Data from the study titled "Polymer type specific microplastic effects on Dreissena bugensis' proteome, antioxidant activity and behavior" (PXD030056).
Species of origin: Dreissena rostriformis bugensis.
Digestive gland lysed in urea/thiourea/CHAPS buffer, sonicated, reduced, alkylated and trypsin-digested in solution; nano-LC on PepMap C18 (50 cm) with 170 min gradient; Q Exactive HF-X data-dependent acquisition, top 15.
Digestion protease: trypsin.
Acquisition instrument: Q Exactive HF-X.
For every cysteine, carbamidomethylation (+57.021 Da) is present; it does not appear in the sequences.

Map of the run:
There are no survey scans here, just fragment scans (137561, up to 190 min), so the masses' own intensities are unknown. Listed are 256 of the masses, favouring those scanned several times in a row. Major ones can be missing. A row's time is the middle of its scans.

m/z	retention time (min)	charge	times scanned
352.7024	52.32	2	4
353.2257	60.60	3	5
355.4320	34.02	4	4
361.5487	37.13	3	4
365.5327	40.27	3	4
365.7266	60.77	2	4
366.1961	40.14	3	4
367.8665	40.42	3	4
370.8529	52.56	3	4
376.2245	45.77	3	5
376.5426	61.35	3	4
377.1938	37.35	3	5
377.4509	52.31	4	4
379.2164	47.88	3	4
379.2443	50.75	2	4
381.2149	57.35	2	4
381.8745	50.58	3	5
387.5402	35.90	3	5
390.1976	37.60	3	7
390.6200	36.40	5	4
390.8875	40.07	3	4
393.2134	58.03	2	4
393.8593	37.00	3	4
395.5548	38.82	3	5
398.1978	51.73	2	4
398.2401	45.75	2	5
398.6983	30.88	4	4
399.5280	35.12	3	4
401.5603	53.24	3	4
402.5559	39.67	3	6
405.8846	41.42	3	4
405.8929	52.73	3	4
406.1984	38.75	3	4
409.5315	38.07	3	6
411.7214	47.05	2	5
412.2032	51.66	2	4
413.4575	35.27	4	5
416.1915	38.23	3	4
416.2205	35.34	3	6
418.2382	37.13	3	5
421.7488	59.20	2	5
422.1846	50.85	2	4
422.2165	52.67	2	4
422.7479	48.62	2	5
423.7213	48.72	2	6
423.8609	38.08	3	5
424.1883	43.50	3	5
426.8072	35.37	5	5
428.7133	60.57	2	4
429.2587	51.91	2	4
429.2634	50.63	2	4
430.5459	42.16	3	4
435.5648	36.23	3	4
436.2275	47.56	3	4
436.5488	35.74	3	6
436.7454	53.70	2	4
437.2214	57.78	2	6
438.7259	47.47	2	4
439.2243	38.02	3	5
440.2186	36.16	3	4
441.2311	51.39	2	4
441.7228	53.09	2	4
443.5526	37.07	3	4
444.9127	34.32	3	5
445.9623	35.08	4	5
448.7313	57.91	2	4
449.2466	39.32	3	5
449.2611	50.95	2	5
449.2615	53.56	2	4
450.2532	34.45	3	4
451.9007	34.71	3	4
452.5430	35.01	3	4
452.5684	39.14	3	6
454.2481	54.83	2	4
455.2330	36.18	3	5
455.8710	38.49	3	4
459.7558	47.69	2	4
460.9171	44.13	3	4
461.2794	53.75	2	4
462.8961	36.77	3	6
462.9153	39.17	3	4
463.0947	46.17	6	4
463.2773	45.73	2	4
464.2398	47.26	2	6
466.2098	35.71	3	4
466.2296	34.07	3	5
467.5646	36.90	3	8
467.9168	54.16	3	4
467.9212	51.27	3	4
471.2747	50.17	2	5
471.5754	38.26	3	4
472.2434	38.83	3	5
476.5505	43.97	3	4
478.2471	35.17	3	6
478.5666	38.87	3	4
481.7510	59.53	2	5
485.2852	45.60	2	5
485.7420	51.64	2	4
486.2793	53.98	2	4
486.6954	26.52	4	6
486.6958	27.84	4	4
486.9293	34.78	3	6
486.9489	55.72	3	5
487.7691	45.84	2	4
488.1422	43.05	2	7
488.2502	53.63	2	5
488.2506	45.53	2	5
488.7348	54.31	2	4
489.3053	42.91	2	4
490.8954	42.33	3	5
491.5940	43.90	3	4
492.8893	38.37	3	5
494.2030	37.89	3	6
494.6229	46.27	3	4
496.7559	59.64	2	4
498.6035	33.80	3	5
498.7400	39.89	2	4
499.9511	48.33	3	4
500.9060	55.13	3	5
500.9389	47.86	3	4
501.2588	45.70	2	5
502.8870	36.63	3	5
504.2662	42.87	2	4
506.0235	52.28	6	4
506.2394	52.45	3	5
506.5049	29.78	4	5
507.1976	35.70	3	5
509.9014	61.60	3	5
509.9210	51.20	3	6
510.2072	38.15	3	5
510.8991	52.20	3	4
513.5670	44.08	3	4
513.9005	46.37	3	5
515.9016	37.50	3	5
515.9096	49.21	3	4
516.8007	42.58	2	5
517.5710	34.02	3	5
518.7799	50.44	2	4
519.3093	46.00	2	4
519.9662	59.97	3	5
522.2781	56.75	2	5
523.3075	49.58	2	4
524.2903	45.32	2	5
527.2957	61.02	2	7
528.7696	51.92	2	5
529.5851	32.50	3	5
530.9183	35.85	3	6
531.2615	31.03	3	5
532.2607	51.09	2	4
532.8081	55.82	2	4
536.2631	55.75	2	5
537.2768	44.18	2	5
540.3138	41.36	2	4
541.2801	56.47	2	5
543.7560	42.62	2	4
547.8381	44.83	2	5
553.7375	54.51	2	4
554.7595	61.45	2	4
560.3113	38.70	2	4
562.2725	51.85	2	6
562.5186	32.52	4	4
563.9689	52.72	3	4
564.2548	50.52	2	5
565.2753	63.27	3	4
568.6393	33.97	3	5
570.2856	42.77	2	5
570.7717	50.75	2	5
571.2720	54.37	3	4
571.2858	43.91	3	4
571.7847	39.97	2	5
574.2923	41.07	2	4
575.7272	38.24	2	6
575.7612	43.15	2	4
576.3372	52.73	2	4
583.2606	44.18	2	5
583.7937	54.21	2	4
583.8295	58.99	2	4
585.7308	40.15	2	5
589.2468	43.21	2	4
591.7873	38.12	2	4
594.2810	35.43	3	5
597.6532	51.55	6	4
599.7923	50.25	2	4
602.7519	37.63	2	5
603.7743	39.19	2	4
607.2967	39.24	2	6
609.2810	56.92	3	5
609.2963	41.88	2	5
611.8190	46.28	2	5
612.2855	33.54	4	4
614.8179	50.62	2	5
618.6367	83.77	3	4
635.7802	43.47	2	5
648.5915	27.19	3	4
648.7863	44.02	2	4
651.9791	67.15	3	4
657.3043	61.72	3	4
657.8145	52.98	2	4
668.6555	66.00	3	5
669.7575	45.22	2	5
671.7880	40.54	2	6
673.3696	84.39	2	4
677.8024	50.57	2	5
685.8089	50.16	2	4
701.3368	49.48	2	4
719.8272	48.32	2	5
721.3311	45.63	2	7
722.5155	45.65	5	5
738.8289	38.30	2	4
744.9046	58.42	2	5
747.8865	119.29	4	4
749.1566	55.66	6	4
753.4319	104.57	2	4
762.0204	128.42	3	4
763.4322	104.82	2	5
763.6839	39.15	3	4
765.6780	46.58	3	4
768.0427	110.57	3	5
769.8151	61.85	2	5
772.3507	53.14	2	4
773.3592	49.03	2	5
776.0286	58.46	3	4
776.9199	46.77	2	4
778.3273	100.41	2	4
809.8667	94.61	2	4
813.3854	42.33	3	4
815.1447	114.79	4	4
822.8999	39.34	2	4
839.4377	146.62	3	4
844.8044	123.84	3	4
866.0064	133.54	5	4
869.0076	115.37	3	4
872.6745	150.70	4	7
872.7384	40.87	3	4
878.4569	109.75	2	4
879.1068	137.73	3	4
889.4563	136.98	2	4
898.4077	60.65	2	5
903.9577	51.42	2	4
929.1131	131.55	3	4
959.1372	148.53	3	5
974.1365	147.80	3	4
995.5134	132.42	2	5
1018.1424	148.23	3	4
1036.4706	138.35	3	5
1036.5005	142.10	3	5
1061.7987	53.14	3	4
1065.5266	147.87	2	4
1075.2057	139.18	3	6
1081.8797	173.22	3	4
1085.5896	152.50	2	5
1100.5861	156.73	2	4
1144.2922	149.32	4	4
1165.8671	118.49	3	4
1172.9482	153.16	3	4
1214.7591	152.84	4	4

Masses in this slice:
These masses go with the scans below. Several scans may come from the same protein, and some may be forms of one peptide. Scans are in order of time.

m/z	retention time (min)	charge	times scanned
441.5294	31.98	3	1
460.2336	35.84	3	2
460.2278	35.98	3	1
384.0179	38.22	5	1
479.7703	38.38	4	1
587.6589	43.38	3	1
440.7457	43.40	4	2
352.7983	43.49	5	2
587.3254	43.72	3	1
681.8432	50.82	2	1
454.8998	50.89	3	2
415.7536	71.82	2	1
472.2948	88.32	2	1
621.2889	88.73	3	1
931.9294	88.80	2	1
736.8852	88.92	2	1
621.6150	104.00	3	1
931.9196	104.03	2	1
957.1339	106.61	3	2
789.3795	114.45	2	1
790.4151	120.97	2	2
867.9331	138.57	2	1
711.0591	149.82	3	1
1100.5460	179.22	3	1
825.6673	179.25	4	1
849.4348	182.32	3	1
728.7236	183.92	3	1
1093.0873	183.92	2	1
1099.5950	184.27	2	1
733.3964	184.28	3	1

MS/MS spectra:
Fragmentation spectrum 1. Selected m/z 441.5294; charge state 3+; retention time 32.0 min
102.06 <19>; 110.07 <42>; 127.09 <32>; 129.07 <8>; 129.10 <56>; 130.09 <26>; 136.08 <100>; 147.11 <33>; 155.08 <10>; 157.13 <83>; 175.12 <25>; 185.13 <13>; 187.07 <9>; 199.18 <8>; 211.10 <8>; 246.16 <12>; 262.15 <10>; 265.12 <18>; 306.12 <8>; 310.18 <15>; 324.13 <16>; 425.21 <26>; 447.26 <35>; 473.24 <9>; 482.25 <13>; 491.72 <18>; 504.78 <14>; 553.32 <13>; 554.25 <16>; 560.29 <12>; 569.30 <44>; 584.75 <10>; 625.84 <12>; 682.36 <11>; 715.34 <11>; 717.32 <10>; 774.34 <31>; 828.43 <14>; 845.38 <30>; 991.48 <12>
Ions assigned:
* 175.12 = y1 +R
* 262.15 = y2 +S
* 425.21 = y3 +Y
* 554.25 = y4 +E
* 717.32 = y5 +Y
* 774.34 = y6 +G
* 845.38 = y7 +A
* 491.72 = y8++ +H
* 584.75 = y10++ +GE
* 155.08 = b2 +GP
* 127.09 = a2
* 129.07 = internal-AG
* 187.07 = internal-GE
* 306.12 = internal-GEH-H2O
* 324.13 = internal-GEH
* 102.06 = immonium E
* 110.07 = immonium H
* 136.08 = immonium Y
Match: GPGEHAGYEYSR (confident)
Source protein: cystathionine gamma-lyase (DPMN_174791, A0A9D4E7T7, Dreissena polymorpha)

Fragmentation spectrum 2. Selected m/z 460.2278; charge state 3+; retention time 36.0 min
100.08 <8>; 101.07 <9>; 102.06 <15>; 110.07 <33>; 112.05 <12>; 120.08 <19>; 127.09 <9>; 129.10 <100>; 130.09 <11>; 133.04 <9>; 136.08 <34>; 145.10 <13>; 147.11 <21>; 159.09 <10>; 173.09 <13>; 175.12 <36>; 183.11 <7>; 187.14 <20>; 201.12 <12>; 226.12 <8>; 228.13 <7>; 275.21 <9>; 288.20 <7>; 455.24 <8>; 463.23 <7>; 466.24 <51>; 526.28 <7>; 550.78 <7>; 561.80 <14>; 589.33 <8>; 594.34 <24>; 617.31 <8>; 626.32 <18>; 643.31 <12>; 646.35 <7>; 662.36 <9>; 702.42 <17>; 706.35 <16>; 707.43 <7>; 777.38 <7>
Ions assigned:
* 147.11 = y1 +K
* 275.21 = y2 +K
* 662.36 = y5 +WNS
* 777.38 = y6 +D
* 228.13 = b2 +VQ
* 129.10 = y1-H2O
* 130.09 = y1-NH3
* 101.07 = immonium Q
* 159.09 = immonium W
Match: VQQM[Oxidation]VDWNSKK (fairly confident)
Source protein: Tumor suppressor candidate 3 (DPMN_116978, A0A9D4KPN3, Dreissena polymorpha)

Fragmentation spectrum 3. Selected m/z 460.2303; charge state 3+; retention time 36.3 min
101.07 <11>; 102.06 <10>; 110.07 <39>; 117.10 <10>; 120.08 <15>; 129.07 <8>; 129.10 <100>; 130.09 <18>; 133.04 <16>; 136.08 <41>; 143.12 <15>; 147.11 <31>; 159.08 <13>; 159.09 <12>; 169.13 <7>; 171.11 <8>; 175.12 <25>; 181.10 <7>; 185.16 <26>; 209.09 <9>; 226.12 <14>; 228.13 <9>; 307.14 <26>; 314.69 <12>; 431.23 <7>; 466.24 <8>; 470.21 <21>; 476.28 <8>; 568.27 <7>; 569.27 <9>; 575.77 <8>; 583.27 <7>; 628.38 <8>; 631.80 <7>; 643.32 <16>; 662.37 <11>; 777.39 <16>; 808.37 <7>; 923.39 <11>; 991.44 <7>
Same precursor as scan 2 and at about the same time. Shared peaks include that scan's b2, y1, y5 and y6.
Ions assigned:
* 147.11 = y1 +K
* 476.28 = y4 +NSK
* 662.37 = y5 +W
* 777.39 = y6 +D
* 228.13 = b2 +VQ
* 129.10 = y1-H2O
* 130.09 = y1-NH3
* 631.80 = y10-NH3++
* 101.07 = immonium Q
* 159.09 = immonium W
Match: VQQM[Oxidation]VDWNSKK (confident)
Source protein: Tumor suppressor candidate 3 (DPMN_116978, A0A9D4KPN3, Dreissena polymorpha)

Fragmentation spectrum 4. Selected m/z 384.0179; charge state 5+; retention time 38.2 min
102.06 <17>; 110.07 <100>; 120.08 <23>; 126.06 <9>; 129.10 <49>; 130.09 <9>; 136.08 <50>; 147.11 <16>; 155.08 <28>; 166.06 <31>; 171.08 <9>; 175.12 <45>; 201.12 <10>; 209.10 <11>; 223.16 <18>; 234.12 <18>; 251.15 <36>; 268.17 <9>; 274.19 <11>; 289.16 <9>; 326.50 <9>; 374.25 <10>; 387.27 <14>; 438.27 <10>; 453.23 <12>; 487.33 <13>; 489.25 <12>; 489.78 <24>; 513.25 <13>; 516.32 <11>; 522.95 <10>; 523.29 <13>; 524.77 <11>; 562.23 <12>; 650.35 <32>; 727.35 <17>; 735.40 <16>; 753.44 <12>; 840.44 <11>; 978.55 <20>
Ions assigned:
* 175.12 = y1 +R
* 374.25 = y3 +AK
* 487.33 = y4 +L
* 753.44 = y6 +HE
* 978.55 = y8 +PQ
* 489.78 = y8++
* 650.35 = y11++ +PSH
* 735.40 = y13++ +GL
* 522.95 = y14+++ +P
* 268.17 = internal-PGL
* 102.06 = immonium E
* 110.07 = immonium H
Match: VIHPGLPSHPQHELAKR (confident)
Source protein: cystathionine gamma-lyase (DPMN_174791, A0A9D4E7T7, Dreissena polymorpha)

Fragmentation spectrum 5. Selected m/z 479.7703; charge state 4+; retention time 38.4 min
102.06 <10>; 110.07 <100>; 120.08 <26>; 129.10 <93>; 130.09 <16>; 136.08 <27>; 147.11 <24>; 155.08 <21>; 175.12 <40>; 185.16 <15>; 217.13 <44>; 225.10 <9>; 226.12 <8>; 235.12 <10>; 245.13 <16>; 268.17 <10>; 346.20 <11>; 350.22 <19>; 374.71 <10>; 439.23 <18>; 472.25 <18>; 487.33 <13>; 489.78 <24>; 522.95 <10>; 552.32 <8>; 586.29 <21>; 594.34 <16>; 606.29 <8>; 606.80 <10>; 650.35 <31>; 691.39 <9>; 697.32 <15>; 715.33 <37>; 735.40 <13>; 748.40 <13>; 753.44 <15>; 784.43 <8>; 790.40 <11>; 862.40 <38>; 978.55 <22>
The same neutral mass as scan 4, at another charge and at about the same time. Shared peaks include scan 4's y1, y4, y6, y8, y8++, y11++, y13++ and y14+++.
Ions assigned:
* 175.12 = y1 +R
* 487.33 = y4 +LAK
* 753.44 = y6 +HE
* 978.55 = y8 +PQ
* 489.78 = y8++
* 650.35 = y11++ +PSH
* 735.40 = y13++ +GL
* 522.95 = y14+++ +P
* 350.22 = b3 +VIH
* 185.16 = a2
* 268.17 = internal-PGL
* 102.06 = immonium E
* 110.07 = immonium H
Match: VIHPGLPSHPQHELAKR (fairly confident)
Source protein: cystathionine gamma-lyase (DPMN_174791, A0A9D4E7T7, Dreissena polymorpha)

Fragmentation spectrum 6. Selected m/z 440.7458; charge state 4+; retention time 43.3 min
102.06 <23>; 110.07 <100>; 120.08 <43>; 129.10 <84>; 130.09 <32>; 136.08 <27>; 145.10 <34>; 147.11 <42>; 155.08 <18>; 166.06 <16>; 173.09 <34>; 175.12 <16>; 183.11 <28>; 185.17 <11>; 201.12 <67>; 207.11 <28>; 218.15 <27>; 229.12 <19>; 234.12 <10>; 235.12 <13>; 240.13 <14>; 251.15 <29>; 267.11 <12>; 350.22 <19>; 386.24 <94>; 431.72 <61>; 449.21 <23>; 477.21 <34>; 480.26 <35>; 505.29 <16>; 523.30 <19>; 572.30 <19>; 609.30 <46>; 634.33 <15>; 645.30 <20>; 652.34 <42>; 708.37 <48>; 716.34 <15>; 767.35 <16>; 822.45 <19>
Relative to scan 5, the neutral mass is about 156.10 Da lighter. Shared peaks include scan 5's b3. Moved by the same mass, divided by the ion's charge: that scan's y8 to 822.45 (y7 here), y11++ to 572.30 (y10++ here).
Ions assigned:
* 147.11 = y1 +K
* 218.15 = y2 +A
* 822.45 = y7
* 480.26 = y8++ +H
* 572.30 = y10++ +PS
* 350.22 = b3 +VIH
* 129.10 = y1-H2O
* 130.09 = y1-NH3
* 201.12 = y2-NH3
* 708.37 = y6-NH3
* 185.17 = a2
* 102.06 = immonium E
* 110.07 = immonium H
Match: VIHPGLPSHPQHELAK (fairly confident)
Source protein: cystathionine gamma-lyase (DPMN_174791, A0A9D4E7T7, Dreissena polymorpha)

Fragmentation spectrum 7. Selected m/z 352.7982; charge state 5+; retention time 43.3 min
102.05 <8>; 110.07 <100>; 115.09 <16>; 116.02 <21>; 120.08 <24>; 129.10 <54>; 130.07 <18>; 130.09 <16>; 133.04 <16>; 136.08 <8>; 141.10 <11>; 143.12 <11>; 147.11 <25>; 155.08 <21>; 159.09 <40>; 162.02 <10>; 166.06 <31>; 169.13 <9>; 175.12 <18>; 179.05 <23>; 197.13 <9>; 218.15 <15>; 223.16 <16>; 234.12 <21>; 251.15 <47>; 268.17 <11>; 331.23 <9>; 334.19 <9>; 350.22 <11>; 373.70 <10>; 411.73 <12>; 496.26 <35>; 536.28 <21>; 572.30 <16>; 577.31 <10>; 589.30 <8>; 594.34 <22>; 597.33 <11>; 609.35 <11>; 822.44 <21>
Same neutral mass as scan 6, at another charge and at about the same time. The peaks in common include that scan's b3, y1, y2, y7 and y10++.
Ions assigned:
* 147.11 = y1 +K
* 218.15 = y2 +A
* 331.23 = y3 +L
* 597.33 = y5 +HE
* 822.44 = y7 +PQ
* 411.73 = y7++
* 572.30 = y10++ +PSH
* 350.22 = b3 +VIH
* 129.10 = y1-H2O
* 130.09 = y1-NH3
* 268.17 = internal-PGL
* 102.05 = immonium E
* 110.07 = immonium H
Match: VIHPGLPSHPQHELAK (fairly confident)
Source protein: cystathionine gamma-lyase (DPMN_174791, A0A9D4E7T7, Dreissena polymorpha)

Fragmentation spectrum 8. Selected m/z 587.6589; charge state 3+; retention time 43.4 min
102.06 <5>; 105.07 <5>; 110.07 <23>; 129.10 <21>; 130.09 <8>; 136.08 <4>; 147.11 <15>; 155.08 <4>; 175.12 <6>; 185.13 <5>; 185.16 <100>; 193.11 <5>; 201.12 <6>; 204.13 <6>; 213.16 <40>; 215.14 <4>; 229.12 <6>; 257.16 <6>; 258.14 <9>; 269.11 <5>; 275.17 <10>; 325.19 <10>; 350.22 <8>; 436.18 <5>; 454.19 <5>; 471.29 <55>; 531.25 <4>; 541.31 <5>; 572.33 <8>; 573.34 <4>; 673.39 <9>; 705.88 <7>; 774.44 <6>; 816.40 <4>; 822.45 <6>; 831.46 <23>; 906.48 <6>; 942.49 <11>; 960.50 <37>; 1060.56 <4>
Ions assigned:
* 147.11 = y1 +K
* 822.45 = y7
* 705.88 = y13++
* 213.16 = b2 +VI
* 350.22 = b3 +H
* 129.10 = y1-H2O
* 130.09 = y1-NH3
* 201.12 = y2-NH3
* 942.49 = y8-NH3
* 185.16 = a2
* 155.08 = internal-PG
* 185.13 = internal-LA
* 102.06 = immonium E
* 110.07 = immonium H
Match: VIHPGLPSHPQHELAK picked at isotope +1 (leaning)
Source protein: cystathionine gamma-lyase (DPMN_174791, A0A9D4E7T7, Dreissena polymorpha), if the peptide is right

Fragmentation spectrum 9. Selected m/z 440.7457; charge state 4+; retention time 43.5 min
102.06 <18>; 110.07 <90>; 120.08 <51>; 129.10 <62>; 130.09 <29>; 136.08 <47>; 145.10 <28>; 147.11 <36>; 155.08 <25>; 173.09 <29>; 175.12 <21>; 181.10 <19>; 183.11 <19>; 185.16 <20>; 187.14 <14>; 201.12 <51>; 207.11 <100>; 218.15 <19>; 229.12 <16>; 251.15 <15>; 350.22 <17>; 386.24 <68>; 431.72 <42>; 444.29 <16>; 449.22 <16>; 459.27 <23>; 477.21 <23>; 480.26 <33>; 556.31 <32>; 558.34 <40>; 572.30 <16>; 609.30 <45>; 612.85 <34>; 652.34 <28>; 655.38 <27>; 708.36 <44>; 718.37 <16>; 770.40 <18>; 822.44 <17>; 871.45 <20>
Same precursor as scan 6 and at about the same time. Recurring here: scan 6's b3, y1, y2, y7, y8++ and y10++.
Ions assigned:
* 147.11 = y1 +K
* 218.15 = y2 +A
* 822.44 = y7
* 480.26 = y8++ +H
* 572.30 = y10++ +PS
* 350.22 = b3 +VIH
* 129.10 = y1-H2O
* 130.09 = y1-NH3
* 201.12 = y2-NH3
* 708.36 = y6-NH3
* 185.16 = a2
* 102.06 = immonium E
* 110.07 = immonium H
Match: VIHPGLPSHPQHELAK (fairly confident)
Source protein: cystathionine gamma-lyase (DPMN_174791, A0A9D4E7T7, Dreissena polymorpha)

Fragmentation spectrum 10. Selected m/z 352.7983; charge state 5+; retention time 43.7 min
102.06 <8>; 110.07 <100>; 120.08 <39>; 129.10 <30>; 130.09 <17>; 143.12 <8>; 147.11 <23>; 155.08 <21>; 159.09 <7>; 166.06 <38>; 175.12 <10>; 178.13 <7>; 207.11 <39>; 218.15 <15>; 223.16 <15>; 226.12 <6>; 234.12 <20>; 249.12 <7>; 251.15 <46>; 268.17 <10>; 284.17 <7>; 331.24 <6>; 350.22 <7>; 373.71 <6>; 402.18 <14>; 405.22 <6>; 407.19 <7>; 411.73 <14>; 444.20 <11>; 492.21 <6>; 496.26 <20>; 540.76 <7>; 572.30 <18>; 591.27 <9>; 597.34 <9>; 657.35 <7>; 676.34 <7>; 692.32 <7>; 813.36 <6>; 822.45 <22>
The same precursor as scan 7 and at about the same time. Shared peaks include that scan's b3, y1, y2, y3, y5, y7, y7++ and y10++.
Ions assigned:
* 147.11 = y1 +K
* 218.15 = y2 +A
* 331.24 = y3 +L
* 597.34 = y5 +HE
* 822.45 = y7 +PQ
* 411.73 = y7++
* 572.30 = y10++ +PSH
* 657.35 = y12++ +GL
* 350.22 = b3 +VIH
* 129.10 = y1-H2O
* 130.09 = y1-NH3
* 268.17 = internal-PGL
* 405.22 = internal-IHPG
* 676.34 = internal-PQHELA
* 102.06 = immonium E
* 110.07 = immonium H
Match: VIHPGLPSHPQHELAK (confident)
Source protein: cystathionine gamma-lyase (DPMN_174791, A0A9D4E7T7, Dreissena polymorpha)

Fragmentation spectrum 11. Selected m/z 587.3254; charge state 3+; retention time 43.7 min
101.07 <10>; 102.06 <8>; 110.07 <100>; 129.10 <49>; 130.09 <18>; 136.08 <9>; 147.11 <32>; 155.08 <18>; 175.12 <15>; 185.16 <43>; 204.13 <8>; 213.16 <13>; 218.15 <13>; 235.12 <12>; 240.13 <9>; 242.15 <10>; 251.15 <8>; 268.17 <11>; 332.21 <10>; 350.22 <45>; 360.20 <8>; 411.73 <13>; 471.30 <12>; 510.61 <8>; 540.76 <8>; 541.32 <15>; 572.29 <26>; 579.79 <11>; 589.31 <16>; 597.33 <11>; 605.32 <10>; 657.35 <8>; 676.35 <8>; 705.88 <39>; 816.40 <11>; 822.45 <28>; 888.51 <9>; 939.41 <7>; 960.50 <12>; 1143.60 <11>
Same neutral mass as scan 7, at another charge and at about the same time. Shared peaks include that scan's b3, y1, y2, y7, y7++ and y10++.
Ions assigned:
* 147.11 = y1 +K
* 218.15 = y2 +A
* 822.45 = y7
* 411.73 = y7++
* 1143.60 = y10 +PSH
* 572.29 = y10++
* 657.35 = y12++ +GL
* 705.88 = y13++ +P
* 213.16 = b2 +VI
* 350.22 = b3 +H
* 129.10 = y1-H2O
* 130.09 = y1-NH3
* 332.21 = b3-H2O
* 185.16 = a2
* 155.08 = internal-PG
* 235.12 = internal-HP
* 251.15 = internal-IH
* 268.17 = internal-PGL
* 589.31 = internal-PGLPSH
* 101.07 = immonium Q
* 102.06 = immonium E
* 110.07 = immonium H
Match: VIHPGLPSHPQHELAK (confident)
Source protein: cystathionine gamma-lyase (DPMN_174791, A0A9D4E7T7, Dreissena polymorpha)

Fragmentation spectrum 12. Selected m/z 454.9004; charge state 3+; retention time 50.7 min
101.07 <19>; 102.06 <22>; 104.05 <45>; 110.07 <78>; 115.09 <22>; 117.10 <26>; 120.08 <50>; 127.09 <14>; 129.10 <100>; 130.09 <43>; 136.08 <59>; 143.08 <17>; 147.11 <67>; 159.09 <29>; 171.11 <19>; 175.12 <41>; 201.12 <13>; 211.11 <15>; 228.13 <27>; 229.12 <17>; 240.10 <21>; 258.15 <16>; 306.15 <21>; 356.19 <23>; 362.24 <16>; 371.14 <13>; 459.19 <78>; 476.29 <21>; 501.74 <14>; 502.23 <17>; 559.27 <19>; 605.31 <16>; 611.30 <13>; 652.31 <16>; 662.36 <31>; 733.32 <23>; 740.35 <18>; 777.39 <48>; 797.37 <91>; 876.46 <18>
Relative to scan 2, this peptide measures about 15.98 Da lighter. Shared peaks include that scan's b2, y1, y5 and y6.
Ions assigned:
* 147.11 = y1 +K
* 362.24 = y3 +SK
* 476.29 = y4 +N
* 662.36 = y5 +W
* 777.39 = y6 +D
* 876.46 = y7 +V
* 228.13 = b2 +VQ
* 356.19 = b3 +Q
* 129.10 = y1-H2O
* 130.09 = y1-NH3
* 559.27 = y9-H2O++
* 211.11 = b2-NH3
* 101.07 = immonium Q
* 104.05 = immonium M
* 159.09 = immonium W
Match: VQQMVDWNSKK (confident)
Source protein: Tumor suppressor candidate 3 (DPMN_116978, A0A9D4KPN3, Dreissena polymorpha)

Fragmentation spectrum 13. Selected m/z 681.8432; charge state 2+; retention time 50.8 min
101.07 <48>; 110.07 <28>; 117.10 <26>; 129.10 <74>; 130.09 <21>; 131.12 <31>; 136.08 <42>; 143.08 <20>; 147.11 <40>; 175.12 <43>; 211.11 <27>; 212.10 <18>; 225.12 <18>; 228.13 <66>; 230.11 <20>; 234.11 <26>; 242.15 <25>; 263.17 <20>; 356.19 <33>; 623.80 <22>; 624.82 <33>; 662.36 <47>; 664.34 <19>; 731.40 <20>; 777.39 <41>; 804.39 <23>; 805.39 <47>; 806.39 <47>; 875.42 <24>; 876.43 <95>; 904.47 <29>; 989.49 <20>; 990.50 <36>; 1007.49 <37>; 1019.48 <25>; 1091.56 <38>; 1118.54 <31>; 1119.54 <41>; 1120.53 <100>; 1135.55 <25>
The same neutral mass as scan 12, at another charge and at about the same time. Shared peaks include scan 12's b2, b3, y1, y5 and y6.
Ions assigned:
* 147.11 = y1 +K
* 662.36 = y5
* 777.39 = y6 +D
* 1007.49 = y8 +MV
* 228.13 = b2 +VQ
* 356.19 = b3 +Q
* 129.10 = y1-H2O
* 130.09 = y1-NH3
* 989.49 = y8-H2O
* 1118.54 = y9-NH3
* 623.80 = y10-NH3++
* 211.11 = b2-NH3
* 101.07 = immonium Q
* 1119.54 = y9-NH3 M+1
Match: VQQMVDWNSKK (confident)
Source protein: Tumor suppressor candidate 3 (DPMN_116978, A0A9D4KPN3, Dreissena polymorpha)

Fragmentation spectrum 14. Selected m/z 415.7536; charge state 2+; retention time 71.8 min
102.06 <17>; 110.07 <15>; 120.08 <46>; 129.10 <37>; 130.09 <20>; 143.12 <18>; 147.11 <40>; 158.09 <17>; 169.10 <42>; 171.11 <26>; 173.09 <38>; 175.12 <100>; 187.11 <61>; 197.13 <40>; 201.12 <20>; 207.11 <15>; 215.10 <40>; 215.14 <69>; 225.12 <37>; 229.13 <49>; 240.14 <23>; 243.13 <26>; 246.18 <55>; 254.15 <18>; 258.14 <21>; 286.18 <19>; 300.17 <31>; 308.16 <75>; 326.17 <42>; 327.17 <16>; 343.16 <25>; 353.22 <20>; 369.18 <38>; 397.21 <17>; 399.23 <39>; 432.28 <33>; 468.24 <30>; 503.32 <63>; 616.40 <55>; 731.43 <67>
Ions assigned:
* 147.11 = y1 +K
* 246.18 = y2 +V
* 432.28 = y4 +SV
* 503.32 = y5 +A
* 616.40 = y6 +I
* 731.43 = y7 +D
* 215.10 = b2 +VD
* 129.10 = y1-H2O
* 130.09 = y1-NH3
* 468.24 = b5-H2O
* 187.11 = a2
* 240.14 = internal-ASV-H2O
* 258.14 = internal-ASV
* 286.18 = internal-SVV
Match: VDIASVVK (confident)
Source protein: cystathionine gamma-lyase (DPMN_174791, A0A9D4E7T7, Dreissena polymorpha)

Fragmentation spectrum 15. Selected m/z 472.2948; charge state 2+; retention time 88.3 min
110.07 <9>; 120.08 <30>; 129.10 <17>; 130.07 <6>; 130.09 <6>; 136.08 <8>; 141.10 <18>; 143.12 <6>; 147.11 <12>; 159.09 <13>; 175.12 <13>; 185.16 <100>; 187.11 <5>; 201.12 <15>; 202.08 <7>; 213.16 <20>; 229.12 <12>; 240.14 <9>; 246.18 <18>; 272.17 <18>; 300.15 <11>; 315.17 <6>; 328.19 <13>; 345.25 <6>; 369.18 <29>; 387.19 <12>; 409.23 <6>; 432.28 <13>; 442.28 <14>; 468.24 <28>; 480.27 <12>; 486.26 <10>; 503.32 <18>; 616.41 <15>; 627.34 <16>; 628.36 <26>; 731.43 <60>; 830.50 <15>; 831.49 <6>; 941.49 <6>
Compared with scan 14, this peptide measures about 113.08 Da heavier. Recurring here: that scan's y1, y2, y4, y5, y6 and y7. Shifted by that mass: that scan's b2 to 328.19 (b3 here).
Ions assigned:
* 147.11 = y1 +K
* 246.18 = y2 +V
* 345.25 = y3 +V
* 432.28 = y4 +S
* 503.32 = y5 +A
* 616.41 = y6 +I
* 731.43 = y7 +D
* 830.50 = y8 +V
* 213.16 = b2 +LV
* 328.19 = b3 +D
* 129.10 = y1-H2O
* 130.09 = y1-NH3
* 185.16 = a2
* 187.11 = internal-SV
* 201.12 = internal-DI-CO
* 229.12 = internal-DI
* 300.15 = internal-DIA
* 387.19 = internal-DIAS
Match: LVDIASVVK (confident)
Source protein: cystathionine gamma-lyase (DPMN_174791, A0A9D4E7T7, Dreissena polymorpha)

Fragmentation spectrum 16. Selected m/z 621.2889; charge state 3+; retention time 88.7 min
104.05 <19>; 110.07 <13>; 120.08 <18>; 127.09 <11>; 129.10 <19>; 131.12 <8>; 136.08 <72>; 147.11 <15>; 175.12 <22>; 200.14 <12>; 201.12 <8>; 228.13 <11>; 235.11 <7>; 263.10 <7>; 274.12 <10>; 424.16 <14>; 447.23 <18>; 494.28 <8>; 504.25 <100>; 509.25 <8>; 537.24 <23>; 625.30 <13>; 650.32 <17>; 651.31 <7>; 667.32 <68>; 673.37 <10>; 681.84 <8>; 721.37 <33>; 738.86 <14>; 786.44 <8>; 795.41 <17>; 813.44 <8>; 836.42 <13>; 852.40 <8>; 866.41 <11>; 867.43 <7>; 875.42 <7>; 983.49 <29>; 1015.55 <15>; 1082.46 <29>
Ions assigned:
* 175.12 = y1 +R
* 447.23 = y4 +GTN
* 504.25 = y5 +G
* 667.32 = y6 +Y
* 424.16 = b4
* 537.24 = b5 +I
* 650.32 = b6 +L
* 721.37 = b7 +A
* 852.40 = b8 +M
* 1082.46 = b10 +DD
* 509.25 = a5
* 104.05 = immonium M
* 110.07 = immonium H
* 136.08 = immonium Y
Match: NGDHILAMDDLYGGTNR (confident)
Source protein: cystathionine gamma-lyase (DPMN_174791, A0A9D4E7T7, Dreissena polymorpha)

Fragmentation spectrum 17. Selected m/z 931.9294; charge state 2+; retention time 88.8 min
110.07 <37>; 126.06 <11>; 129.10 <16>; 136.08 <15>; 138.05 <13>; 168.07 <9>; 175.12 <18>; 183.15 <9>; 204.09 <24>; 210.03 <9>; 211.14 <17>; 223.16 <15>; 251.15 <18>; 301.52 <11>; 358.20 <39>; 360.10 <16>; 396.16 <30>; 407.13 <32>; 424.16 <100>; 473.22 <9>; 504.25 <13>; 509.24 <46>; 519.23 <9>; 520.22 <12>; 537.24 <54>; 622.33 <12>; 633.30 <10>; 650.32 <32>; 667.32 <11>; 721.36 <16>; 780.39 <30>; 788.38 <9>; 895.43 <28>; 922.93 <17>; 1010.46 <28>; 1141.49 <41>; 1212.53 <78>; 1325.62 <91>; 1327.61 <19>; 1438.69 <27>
Ions assigned:
* 175.12 = y1 +R
* 504.25 = y5
* 667.32 = y6 +Y
* 780.39 = y7 +L
* 895.43 = y8 +D
* 1010.46 = y9 +D
* 1141.49 = y10 +M
* 1212.53 = y11 +A
* 1325.62 = y12 +L
* 1438.69 = y13 +I
* 788.38 = y14++ +H
* 424.16 = b4
* 537.24 = b5 +I
* 650.32 = b6 +L
* 721.36 = b7 +A
* 407.13 = b4-NH3
* 519.23 = b5-H2O
* 520.22 = b5-NH3
* 633.30 = b6-NH3
* 396.16 = a4
* 509.24 = a5
* 922.93 = precursor-NH3++
* 223.16 = internal-HI-CO
* 251.15 = internal-HI
* 110.07 = immonium H
* 136.08 = immonium Y
Match: NGDHILAMDDLYGGTNR picked at isotope +1 (confident)
Source protein: cystathionine gamma-lyase (DPMN_174791, A0A9D4E7T7, Dreissena polymorpha)

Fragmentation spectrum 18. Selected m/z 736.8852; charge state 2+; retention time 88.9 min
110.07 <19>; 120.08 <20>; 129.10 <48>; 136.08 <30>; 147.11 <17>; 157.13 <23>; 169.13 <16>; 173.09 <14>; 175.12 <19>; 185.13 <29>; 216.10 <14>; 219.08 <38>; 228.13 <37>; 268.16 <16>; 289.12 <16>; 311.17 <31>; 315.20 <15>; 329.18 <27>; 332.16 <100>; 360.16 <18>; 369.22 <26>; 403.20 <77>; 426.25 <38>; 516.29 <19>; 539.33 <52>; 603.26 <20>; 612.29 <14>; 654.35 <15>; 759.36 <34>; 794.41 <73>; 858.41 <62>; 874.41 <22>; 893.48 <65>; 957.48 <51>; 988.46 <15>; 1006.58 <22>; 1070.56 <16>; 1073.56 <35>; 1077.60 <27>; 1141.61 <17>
Ions assigned:
* 147.11 = y1 +K
* 315.20 = y3 +PA
* 1073.56 = y9
* 228.13 = b2 +IN
* 329.18 = b3 +T
* 129.10 = y1-H2O
* 311.17 = b3-H2O
* 110.07 = immonium H
* 120.08 = immonium F
Match: INTAPVFMHFPAK (fairly confident)
Source protein: Tumor suppressor candidate 3 (DPMN_116978, A0A9D4KPN3, Dreissena polymorpha)

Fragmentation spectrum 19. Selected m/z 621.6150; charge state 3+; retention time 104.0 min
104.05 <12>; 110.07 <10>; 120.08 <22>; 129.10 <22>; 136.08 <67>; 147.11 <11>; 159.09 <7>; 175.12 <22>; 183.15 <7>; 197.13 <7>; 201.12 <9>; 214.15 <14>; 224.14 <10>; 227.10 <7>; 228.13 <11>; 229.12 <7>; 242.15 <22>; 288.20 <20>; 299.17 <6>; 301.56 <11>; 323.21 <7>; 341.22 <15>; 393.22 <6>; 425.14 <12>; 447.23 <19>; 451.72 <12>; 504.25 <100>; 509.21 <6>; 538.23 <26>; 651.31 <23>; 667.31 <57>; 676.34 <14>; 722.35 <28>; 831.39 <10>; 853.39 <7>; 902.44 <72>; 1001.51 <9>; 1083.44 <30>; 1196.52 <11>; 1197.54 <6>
Compared with scan 16, the neutral mass is about 0.98 Da heavier. The peaks in common include scan 16's y1, y4, y5 and y6. Moved by the same mass: that scan's b4 to 425.14, b5 to 538.23, b6 to 651.31, b7 to 722.35, b8 to 853.39.
Ions assigned:
* 175.12 = y1 +R
* 447.23 = y4 +GTN
* 504.25 = y5 +G
* 667.31 = y6 +Y
* 425.14 = b4
* 538.23 = b5 +I
* 651.31 = b6 +L
* 722.35 = b7 +A
* 853.39 = b8 +M
* 1083.44 = b10 +DD
* 1196.52 = b11 +L
* 201.12 = internal-DL-CO
* 229.12 = internal-DL
* 104.05 = immonium M
* 110.07 = immonium H
* 136.08 = immonium Y
Match: N[Deamidated]GDHILAMDDLYGGTNR (confident)
Source protein: cystathionine gamma-lyase (DPMN_174791, A0A9D4E7T7, Dreissena polymorpha)

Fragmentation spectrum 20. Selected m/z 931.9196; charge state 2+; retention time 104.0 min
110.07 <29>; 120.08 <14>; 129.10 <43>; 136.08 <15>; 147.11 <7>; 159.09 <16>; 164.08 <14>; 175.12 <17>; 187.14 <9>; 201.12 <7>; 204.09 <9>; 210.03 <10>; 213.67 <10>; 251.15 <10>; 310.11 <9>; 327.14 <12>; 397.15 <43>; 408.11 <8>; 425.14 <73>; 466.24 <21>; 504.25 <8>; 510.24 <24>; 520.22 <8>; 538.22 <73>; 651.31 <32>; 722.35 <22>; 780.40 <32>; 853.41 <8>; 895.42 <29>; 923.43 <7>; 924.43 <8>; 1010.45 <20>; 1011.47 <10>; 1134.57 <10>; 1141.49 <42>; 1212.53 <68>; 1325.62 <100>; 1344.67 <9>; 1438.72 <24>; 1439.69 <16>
Same neutral mass as scan 19, in a different charge state and at about the same time. Recurring here: scan 19's b4, b5, b6, b7, y1 and y5.
Ions assigned:
* 175.12 = y1 +R
* 504.25 = y5
* 780.40 = y7 +LY
* 895.42 = y8 +D
* 1010.45 = y9 +D
* 1141.49 = y10 +M
* 1212.53 = y11 +A
* 1325.62 = y12 +L
* 1438.72 = y13 +I
* 425.14 = b4
* 538.22 = b5 +I
* 651.31 = b6 +L
* 722.35 = b7 +A
* 408.11 = b4-NH3
* 520.22 = b5-H2O
* 397.15 = a4
* 251.15 = internal-HI
* 310.11 = internal-GDH
* 110.07 = immonium H
* 136.08 = immonium Y
Match: N[Deamidated]GDHILAMDDLYGGTNR (fairly confident)
Source protein: cystathionine gamma-lyase (DPMN_174791, A0A9D4E7T7, Dreissena polymorpha)

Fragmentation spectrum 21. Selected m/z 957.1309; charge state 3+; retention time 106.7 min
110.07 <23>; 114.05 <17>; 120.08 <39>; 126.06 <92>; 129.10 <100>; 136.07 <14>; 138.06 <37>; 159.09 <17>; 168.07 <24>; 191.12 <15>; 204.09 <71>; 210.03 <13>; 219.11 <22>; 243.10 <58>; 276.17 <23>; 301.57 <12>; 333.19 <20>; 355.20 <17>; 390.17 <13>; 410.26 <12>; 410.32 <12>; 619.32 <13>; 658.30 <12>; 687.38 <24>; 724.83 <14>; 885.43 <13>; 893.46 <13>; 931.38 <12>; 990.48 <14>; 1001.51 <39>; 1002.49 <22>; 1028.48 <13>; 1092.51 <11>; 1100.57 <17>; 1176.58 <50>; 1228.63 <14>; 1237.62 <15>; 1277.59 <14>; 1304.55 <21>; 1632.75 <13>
Ions assigned:
* 333.19 = y2 +WK
* 687.38 = y5 +PEK
* 1001.51 = y8 +GQE
* 1100.57 = y9 +V
* 1237.62 = y10 +H
* 619.32 = y10++
* 1176.58 = y20++
* 114.05 = b1 +[Acetyl]-A
* 243.10 = b2 +E
* 390.17 = b3 +F
* 1632.75 = b14
* 129.10 = y1-H2O
* 658.30 = b11-H2O++
* 355.20 = internal-PEK
* 110.07 = immonium H
* 120.08 = immonium F
* 159.09 = immonium W
Match: [Acetyl]-AEFQPFEHFGTDAIHVGQEPEKWK (fairly confident)
Source protein: cystathionine gamma-lyase (DPMN_174791, A0A9D4E7T7, Dreissena polymorpha)

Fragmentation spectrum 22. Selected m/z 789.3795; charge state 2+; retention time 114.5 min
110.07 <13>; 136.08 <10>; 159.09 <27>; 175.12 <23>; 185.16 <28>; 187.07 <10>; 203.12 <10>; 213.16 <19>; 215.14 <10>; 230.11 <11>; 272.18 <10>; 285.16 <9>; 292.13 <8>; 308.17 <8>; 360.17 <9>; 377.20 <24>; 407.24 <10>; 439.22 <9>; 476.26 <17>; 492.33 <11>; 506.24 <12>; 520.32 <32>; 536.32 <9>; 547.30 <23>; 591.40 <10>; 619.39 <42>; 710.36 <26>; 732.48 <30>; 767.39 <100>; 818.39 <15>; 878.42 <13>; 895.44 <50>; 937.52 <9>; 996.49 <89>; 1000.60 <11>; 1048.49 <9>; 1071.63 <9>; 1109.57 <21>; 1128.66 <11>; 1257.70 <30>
Ions assigned:
* 506.24 = y4
* 818.39 = y7 +PTN
* 1048.49 = y9 +ET
* 203.12 = a2
* 159.09 = immonium W
Match: MVWIETPTNPMMK (tentative)
Source protein: cystathionine gamma-lyase (DPMN_174791, A0A9D4E7T7, Dreissena polymorpha), if the peptide is right

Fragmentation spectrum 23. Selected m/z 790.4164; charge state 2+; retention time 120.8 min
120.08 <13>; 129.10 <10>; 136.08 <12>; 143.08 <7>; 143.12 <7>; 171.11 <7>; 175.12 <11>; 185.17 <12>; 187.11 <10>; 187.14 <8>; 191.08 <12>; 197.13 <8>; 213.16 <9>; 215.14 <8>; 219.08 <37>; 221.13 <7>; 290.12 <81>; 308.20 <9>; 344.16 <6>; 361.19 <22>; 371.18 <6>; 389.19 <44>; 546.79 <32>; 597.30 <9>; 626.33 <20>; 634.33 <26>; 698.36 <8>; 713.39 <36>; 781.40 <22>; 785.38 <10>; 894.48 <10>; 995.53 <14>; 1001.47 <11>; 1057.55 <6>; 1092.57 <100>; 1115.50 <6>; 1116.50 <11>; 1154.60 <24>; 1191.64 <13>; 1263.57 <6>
Ions assigned:
* 698.36 = y6
* 785.38 = y7 +S
* 995.53 = y9 +PI
* 1092.57 = y10 +P
* 546.79 = y10++
* 1191.64 = y11 +V
* 219.08 = b2 +SM
* 290.12 = b3 +A
* 389.19 = b4 +V
* 129.10 = y1-H2O
* 371.18 = b4-H2O
* 191.08 = a2
* 361.19 = a4
* 143.12 = internal-AV-CO
* 171.11 = internal-AV
* 197.13 = internal-VP
* 308.20 = internal-PPI
* 597.30 = internal-PPISMA
* 120.08 = immonium F
Match: SMAVVPPISMATTFK (confident)
Source protein: cystathionine gamma-lyase (DPMN_174791, A0A9D4E7T7, Dreissena polymorpha)

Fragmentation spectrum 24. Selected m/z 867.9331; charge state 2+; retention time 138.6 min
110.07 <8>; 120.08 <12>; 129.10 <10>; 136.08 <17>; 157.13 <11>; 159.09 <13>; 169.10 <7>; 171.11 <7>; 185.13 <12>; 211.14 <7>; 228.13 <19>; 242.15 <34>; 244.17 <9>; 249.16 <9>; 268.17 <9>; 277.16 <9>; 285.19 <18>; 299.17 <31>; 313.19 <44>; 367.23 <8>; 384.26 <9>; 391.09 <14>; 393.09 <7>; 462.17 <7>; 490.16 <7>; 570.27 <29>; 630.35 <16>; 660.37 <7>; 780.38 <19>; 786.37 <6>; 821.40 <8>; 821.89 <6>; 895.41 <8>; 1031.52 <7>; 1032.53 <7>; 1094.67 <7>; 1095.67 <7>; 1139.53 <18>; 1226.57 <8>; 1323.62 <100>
Ions assigned:
* 780.38 = y6
* 895.41 = y7 +D
* 1139.53 = y9 +PF
* 570.27 = y9++
* 1226.57 = y10 +S
* 1323.62 = y11 +P
* 185.13 = b2 +AI
* 242.15 = b3 +G
* 313.19 = b4 +A
* 157.13 = a2
* 285.19 = a4
* 171.11 = internal-IG
* 228.13 = internal-GAV
* 268.17 = internal-AVP
* 299.17 = internal-LAN
* 120.08 = immonium F
Match: AIGAVPSPFDCFLANR (confident)
Source protein: cystathionine gamma-lyase (DPMN_174791, A0A9D4E7T7, Dreissena polymorpha)

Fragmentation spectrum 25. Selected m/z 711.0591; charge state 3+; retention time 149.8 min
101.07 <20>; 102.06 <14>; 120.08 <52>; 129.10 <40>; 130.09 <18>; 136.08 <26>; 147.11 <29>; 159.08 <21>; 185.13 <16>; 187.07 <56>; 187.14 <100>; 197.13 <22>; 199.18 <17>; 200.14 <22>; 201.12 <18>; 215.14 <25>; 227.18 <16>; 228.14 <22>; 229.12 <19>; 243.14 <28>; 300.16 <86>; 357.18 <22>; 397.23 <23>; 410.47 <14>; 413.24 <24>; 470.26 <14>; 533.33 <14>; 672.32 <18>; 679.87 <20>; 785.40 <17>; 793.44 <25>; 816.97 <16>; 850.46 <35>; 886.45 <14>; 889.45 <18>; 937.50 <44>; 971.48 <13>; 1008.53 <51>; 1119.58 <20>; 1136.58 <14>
Ions assigned: none
Match: unidentified

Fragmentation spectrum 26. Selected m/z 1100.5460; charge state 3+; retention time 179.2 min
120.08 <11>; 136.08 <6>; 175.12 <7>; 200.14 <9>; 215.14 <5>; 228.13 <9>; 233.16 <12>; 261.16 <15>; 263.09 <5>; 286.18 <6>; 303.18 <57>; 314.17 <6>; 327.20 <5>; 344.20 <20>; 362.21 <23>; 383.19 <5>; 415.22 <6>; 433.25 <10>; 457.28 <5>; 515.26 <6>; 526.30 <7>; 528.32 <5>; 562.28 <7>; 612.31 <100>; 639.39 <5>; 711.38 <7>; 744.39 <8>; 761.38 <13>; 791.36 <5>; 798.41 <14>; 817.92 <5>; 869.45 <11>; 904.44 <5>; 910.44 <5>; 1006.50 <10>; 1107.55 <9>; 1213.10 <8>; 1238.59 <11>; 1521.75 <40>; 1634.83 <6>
Ions assigned:
* 175.12 = y1 +R
* 303.18 = y2 +Q
* 515.26 = y4 +PD
* 612.31 = y5 +P
* 711.38 = y6 +V
* 798.41 = y7 +S
* 869.45 = y8 +A
* 1006.50 = y9 +H
* 1107.55 = y10 +T
* 1238.59 = y11 +M
* 1521.75 = y14 +PSV
* 761.38 = y14++
* 1634.83 = y15 +L
* 817.92 = y15++
* 1213.10 = y23++
* 261.16 = b2 +IF
* 362.21 = b3 +T
* 344.20 = b3-H2O
* 457.28 = b4-H2O
* 528.32 = b5-H2O
* 744.39 = b7-H2O
* 233.16 = a2
* 215.14 = internal-TL
* 228.13 = internal-LGG
* 286.18 = internal-TLA
* 314.17 = internal-LAE
* 433.25 = internal-FTLA
* 120.08 = immonium F
Match: IFTLAESLGGFESLAELPSVMTHASVPPDQR (fairly confident)
Source protein: cystathionine gamma-lyase (DPMN_174791, A0A9D4E7T7, Dreissena polymorpha)

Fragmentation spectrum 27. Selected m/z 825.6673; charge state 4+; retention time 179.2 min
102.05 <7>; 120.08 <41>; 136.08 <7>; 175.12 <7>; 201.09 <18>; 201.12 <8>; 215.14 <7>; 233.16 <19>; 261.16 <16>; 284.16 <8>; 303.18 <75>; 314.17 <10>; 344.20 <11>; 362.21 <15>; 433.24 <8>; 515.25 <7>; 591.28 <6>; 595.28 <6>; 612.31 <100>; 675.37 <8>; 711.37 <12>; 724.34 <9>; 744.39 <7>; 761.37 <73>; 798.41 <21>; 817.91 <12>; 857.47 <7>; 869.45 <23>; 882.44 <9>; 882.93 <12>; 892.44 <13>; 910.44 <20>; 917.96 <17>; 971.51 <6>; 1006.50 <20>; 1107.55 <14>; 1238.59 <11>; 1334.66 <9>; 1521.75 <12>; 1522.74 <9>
The same neutral mass as scan 26, at another charge and at about the same time. Shared peaks include scan 26's y7, y8, y9, y10, y11, y14, y14++ and y15++.
Ions assigned:
* 175.12 = y1 +R
* 303.18 = y2 +Q
* 515.25 = y4 +PD
* 612.31 = y5 +P
* 711.37 = y6 +V
* 798.41 = y7 +S
* 869.45 = y8 +A
* 1006.50 = y9 +H
* 1107.55 = y10 +T
* 1238.59 = y11 +M
* 1521.75 = y14 +PSV
* 761.37 = y14++
* 817.91 = y15++ +L
* 882.44 = y16++ +E
* 917.96 = y17++ +A
* 261.16 = b2 +IF
* 362.21 = b3 +T
* 675.37 = b6 +LAE
* 595.28 = y5-NH3
* 344.20 = b3-H2O
* 744.39 = b7-H2O
* 857.47 = b8-H2O
* 971.51 = b10-H2O
* 1334.66 = b13-H2O
* 233.16 = a2
* 201.09 = internal-AE
* 201.12 = internal-SL
* 215.14 = internal-TL
* 284.16 = internal-PSV
* 314.17 = internal-LAE
* 433.24 = internal-FTLA
* 102.05 = immonium E
* 120.08 = immonium F
* 882.93 = y16++ M+1
Match: IFTLAESLGGFESLAELPSVMTHASVPPDQR (confident)
Source protein: cystathionine gamma-lyase (DPMN_174791, A0A9D4E7T7, Dreissena polymorpha)

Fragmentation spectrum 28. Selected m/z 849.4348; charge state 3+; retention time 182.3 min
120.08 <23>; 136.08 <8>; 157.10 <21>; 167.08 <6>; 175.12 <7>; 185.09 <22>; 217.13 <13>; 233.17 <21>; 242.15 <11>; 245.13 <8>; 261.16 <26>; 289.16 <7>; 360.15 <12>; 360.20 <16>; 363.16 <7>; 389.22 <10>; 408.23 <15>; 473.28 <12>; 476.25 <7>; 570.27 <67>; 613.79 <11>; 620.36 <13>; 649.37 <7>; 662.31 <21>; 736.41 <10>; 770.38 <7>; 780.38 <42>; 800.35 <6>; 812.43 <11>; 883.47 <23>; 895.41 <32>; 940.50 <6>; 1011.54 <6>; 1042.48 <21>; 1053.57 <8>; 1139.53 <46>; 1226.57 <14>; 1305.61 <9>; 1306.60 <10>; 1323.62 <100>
Compared with scan 24, the neutral mass is about 811.43 Da heavier. The peaks in common include that scan's y6, y7, y9, y9++, y10 and y11. Shifted by that mass: scan 24's b3 to 1053.57 (b9 here).
Ions assigned:
* 175.12 = y1 +R
* 289.16 = y2 +N
* 360.20 = y3 +A
* 473.28 = y4 +L
* 780.38 = y6 +CF
* 895.41 = y7 +D
* 1042.48 = y8 +F
* 1139.53 = y9 +P
* 570.27 = y9++
* 1226.57 = y10 +S
* 613.79 = y10++
* 1323.62 = y11 +P
* 662.31 = y11++
* 261.16 = b2 +LF
* 408.23 = b3 +F
* 649.37 = b5 +LQ
* 812.43 = b6 +Y
* 883.47 = b7 +A
* 1053.57 = b9 +IG
* 1305.61 = y11-H2O
* 233.17 = a2
* 157.10 = internal-PS-CO
* 167.08 = internal-PS-H2O
* 185.09 = internal-PS
* 217.13 = internal-PF-CO
* 242.15 = internal-LQ
* 245.13 = internal-PF
* 360.15 = internal-PFD
* 363.16 = internal-QYA
* 389.22 = internal-FLQ
* 476.25 = internal-LQYA
* 120.08 = immonium F
* 136.08 = immonium Y
Match: LFFLQYAIGAVPSPFDCFLANR (confident)
Source protein: cystathionine gamma-lyase (DPMN_174791, A0A9D4E7T7, Dreissena polymorpha)

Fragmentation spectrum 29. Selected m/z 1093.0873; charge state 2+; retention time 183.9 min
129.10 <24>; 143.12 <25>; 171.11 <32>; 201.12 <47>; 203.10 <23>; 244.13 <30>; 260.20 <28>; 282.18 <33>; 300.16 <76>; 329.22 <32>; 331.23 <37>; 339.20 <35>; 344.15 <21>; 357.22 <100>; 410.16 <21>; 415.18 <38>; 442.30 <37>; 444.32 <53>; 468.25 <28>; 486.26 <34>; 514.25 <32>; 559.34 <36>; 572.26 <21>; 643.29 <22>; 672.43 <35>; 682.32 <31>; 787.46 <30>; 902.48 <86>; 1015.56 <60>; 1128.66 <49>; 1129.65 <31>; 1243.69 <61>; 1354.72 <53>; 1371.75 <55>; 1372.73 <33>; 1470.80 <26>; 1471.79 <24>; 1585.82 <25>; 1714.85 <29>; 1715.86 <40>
Ions assigned:
* 260.20 = y2 +LK
* 331.23 = y3 +A
* 444.32 = y4 +I
* 559.34 = y5 +D
* 672.43 = y6 +L
* 787.46 = y7 +D
* 902.48 = y8 +D
* 1015.56 = y9 +I
* 1128.66 = y10 +L
* 1243.69 = y11 +D
* 1371.75 = y12 +Q
* 1470.80 = y13 +V
* 1585.82 = y14 +D
* 1714.85 = y15 +E
* 201.12 = b2 +LS
* 357.22 = b4 +VG
* 129.10 = y1-H2O
* 1354.72 = y12-NH3
* 282.18 = b3-H2O
* 339.20 = b4-H2O
* 329.22 = a4
* 143.12 = internal-GI-CO
* 171.11 = internal-GI
* 244.13 = internal-SVG
* 300.16 = internal-GIE
* 344.15 = internal-EDV
* 415.18 = internal-GIED
* 1715.86 = y15 M+1
Match: LSVGIEDVQDLIDDLDIALK picked at isotope +1 (confident)
Source protein: cystathionine gamma-lyase (DPMN_174791, A0A9D4E7T7, Dreissena polymorpha)

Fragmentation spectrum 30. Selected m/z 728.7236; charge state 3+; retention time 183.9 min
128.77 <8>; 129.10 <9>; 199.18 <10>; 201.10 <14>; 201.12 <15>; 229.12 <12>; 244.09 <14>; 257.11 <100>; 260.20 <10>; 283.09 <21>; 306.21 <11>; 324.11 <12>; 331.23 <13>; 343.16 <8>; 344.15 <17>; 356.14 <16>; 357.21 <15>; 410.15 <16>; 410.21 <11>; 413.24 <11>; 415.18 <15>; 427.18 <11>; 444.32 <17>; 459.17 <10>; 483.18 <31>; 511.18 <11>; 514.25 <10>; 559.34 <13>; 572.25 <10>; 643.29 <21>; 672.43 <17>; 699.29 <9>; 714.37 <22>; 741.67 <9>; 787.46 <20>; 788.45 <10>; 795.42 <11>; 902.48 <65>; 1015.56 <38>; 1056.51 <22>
Ions assigned:
* 260.20 = y2 +LK
* 331.23 = y3 +A
* 444.32 = y4 +I
* 559.34 = y5 +D
* 672.43 = y6 +L
* 787.46 = y7 +D
* 902.48 = y8 +D
* 1015.56 = y9 +I
* 201.12 = b2 +LS
* 357.21 = b4 +VG
* 714.37 = b7 +IED
* 1056.51 = b10 +VQD
* 129.10 = y1-H2O
* 795.42 = b8-H2O
* 343.16 = internal-DVQ
* 344.15 = internal-EDV
* 413.24 = internal-LDIA
* 415.18 = internal-GIED
* 459.17 = internal-DDLD
Match: LSVGIEDVQDLIDDLDIALK (confident)
Source protein: cystathionine gamma-lyase (DPMN_174791, A0A9D4E7T7, Dreissena polymorpha)

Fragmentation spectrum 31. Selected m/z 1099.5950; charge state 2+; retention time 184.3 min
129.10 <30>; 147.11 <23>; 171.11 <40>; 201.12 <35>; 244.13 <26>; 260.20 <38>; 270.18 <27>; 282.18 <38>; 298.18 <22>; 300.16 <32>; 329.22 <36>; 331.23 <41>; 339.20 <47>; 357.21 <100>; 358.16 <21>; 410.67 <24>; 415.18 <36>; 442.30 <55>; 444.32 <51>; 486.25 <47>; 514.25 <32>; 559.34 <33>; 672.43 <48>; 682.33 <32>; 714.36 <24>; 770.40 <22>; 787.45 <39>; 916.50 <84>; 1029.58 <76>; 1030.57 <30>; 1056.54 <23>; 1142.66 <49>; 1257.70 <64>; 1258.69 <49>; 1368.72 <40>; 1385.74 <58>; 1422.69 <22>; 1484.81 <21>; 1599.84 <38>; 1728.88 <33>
Ions assigned: none
Match: unassigned

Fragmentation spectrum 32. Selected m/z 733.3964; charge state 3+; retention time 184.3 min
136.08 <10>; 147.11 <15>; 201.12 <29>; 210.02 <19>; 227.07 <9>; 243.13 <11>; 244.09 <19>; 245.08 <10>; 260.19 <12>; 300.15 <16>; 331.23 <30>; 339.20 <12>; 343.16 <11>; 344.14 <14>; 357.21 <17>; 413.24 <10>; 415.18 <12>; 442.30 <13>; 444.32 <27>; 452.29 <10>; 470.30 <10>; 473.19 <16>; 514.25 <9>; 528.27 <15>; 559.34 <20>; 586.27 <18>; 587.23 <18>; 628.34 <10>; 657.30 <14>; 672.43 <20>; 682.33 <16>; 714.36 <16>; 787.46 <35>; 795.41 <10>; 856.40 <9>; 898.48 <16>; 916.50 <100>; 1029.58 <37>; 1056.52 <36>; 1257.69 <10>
Ions assigned: none
Match: unidentified

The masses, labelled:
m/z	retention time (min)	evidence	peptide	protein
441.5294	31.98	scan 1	GPGEHAGYEYSR	cystathionine gamma-lyase (A0A9D4E7T7)
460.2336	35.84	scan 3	VQQM[Oxidation]VDWNSKK	Tumor suppressor candidate 3 (A0A9D4KPN3)
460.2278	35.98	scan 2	VQQM[Oxidation]VDWNSKK	Tumor suppressor candidate 3 (A0A9D4KPN3)
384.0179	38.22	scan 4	VIHPGLPSHPQHELAKR	cystathionine gamma-lyase (A0A9D4E7T7)
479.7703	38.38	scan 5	VIHPGLPSHPQHELAKR	cystathionine gamma-lyase (A0A9D4E7T7)
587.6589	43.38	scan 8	VIHPGLPSHPQHELAK picked at isotope +1 (uncertain)	cystathionine gamma-lyase (A0A9D4E7T7), if the peptide is right
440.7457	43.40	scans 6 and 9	VIHPGLPSHPQHELAK	cystathionine gamma-lyase (A0A9D4E7T7)
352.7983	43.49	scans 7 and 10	VIHPGLPSHPQHELAK	cystathionine gamma-lyase (A0A9D4E7T7)
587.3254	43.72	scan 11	VIHPGLPSHPQHELAK	cystathionine gamma-lyase (A0A9D4E7T7)
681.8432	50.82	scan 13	VQQMVDWNSKK	Tumor suppressor candidate 3 (A0A9D4KPN3)
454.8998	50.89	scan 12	VQQMVDWNSKK	Tumor suppressor candidate 3 (A0A9D4KPN3)
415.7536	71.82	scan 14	VDIASVVK	cystathionine gamma-lyase (A0A9D4E7T7)
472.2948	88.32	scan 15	LVDIASVVK	cystathionine gamma-lyase (A0A9D4E7T7)
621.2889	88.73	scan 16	NGDHILAMDDLYGGTNR	cystathionine gamma-lyase (A0A9D4E7T7)
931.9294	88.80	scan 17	NGDHILAMDDLYGGTNR picked at isotope +1	cystathionine gamma-lyase (A0A9D4E7T7)
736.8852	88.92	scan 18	INTAPVFMHFPAK	Tumor suppressor candidate 3 (A0A9D4KPN3)
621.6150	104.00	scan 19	N[Deamidated]GDHILAMDDLYGGTNR	cystathionine gamma-lyase (A0A9D4E7T7)
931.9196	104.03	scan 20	N[Deamidated]GDHILAMDDLYGGTNR	cystathionine gamma-lyase (A0A9D4E7T7)
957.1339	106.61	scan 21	[Acetyl]-AEFQPFEHFGTDAIHVGQEPEKWK	cystathionine gamma-lyase (A0A9D4E7T7)
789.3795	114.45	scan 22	MVWIETPTNPMMK (uncertain)	cystathionine gamma-lyase (A0A9D4E7T7), if the peptide is right
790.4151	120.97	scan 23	SMAVVPPISMATTFK	cystathionine gamma-lyase (A0A9D4E7T7)
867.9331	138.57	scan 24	AIGAVPSPFDCFLANR	cystathionine gamma-lyase (A0A9D4E7T7)
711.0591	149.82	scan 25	unknown	-
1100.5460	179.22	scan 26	IFTLAESLGGFESLAELPSVMTHASVPPDQR	cystathionine gamma-lyase (A0A9D4E7T7)
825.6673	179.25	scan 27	IFTLAESLGGFESLAELPSVMTHASVPPDQR	cystathionine gamma-lyase (A0A9D4E7T7)
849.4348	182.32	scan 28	LFFLQYAIGAVPSPFDCFLANR	cystathionine gamma-lyase (A0A9D4E7T7)
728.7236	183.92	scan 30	LSVGIEDVQDLIDDLDIALK	cystathionine gamma-lyase (A0A9D4E7T7)
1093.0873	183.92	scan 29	LSVGIEDVQDLIDDLDIALK picked at isotope +1	cystathionine gamma-lyase (A0A9D4E7T7)
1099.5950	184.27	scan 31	unknown	-
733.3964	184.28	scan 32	unknown	-

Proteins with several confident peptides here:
- Scans 1, 4, 5, 6, 7, 9, 10, 11, 14, 15, 16, 17, 19, 20, 21, 23, 24, 26, 27, 28, 29 and 30: 12 peptides of cystathionine gamma-lyase (DPMN_174791, A0A9D4E7T7, Dreissena polymorpha). These scans cover residues 2-40, 43-54, 95-111, 158-166, 230-251, 283-299, 328-358 and 370-389 of its 395 residues. Scans 8 and 22 may belong here too.
- Scans 2, 3, 12, 13 and 18: 2 peptides of Tumor suppressor candidate 3 (DPMN_116978, A0A9D4KPN3, Dreissena polymorpha). These scans cover residues 36-46 and 128-140 of its 330 residues.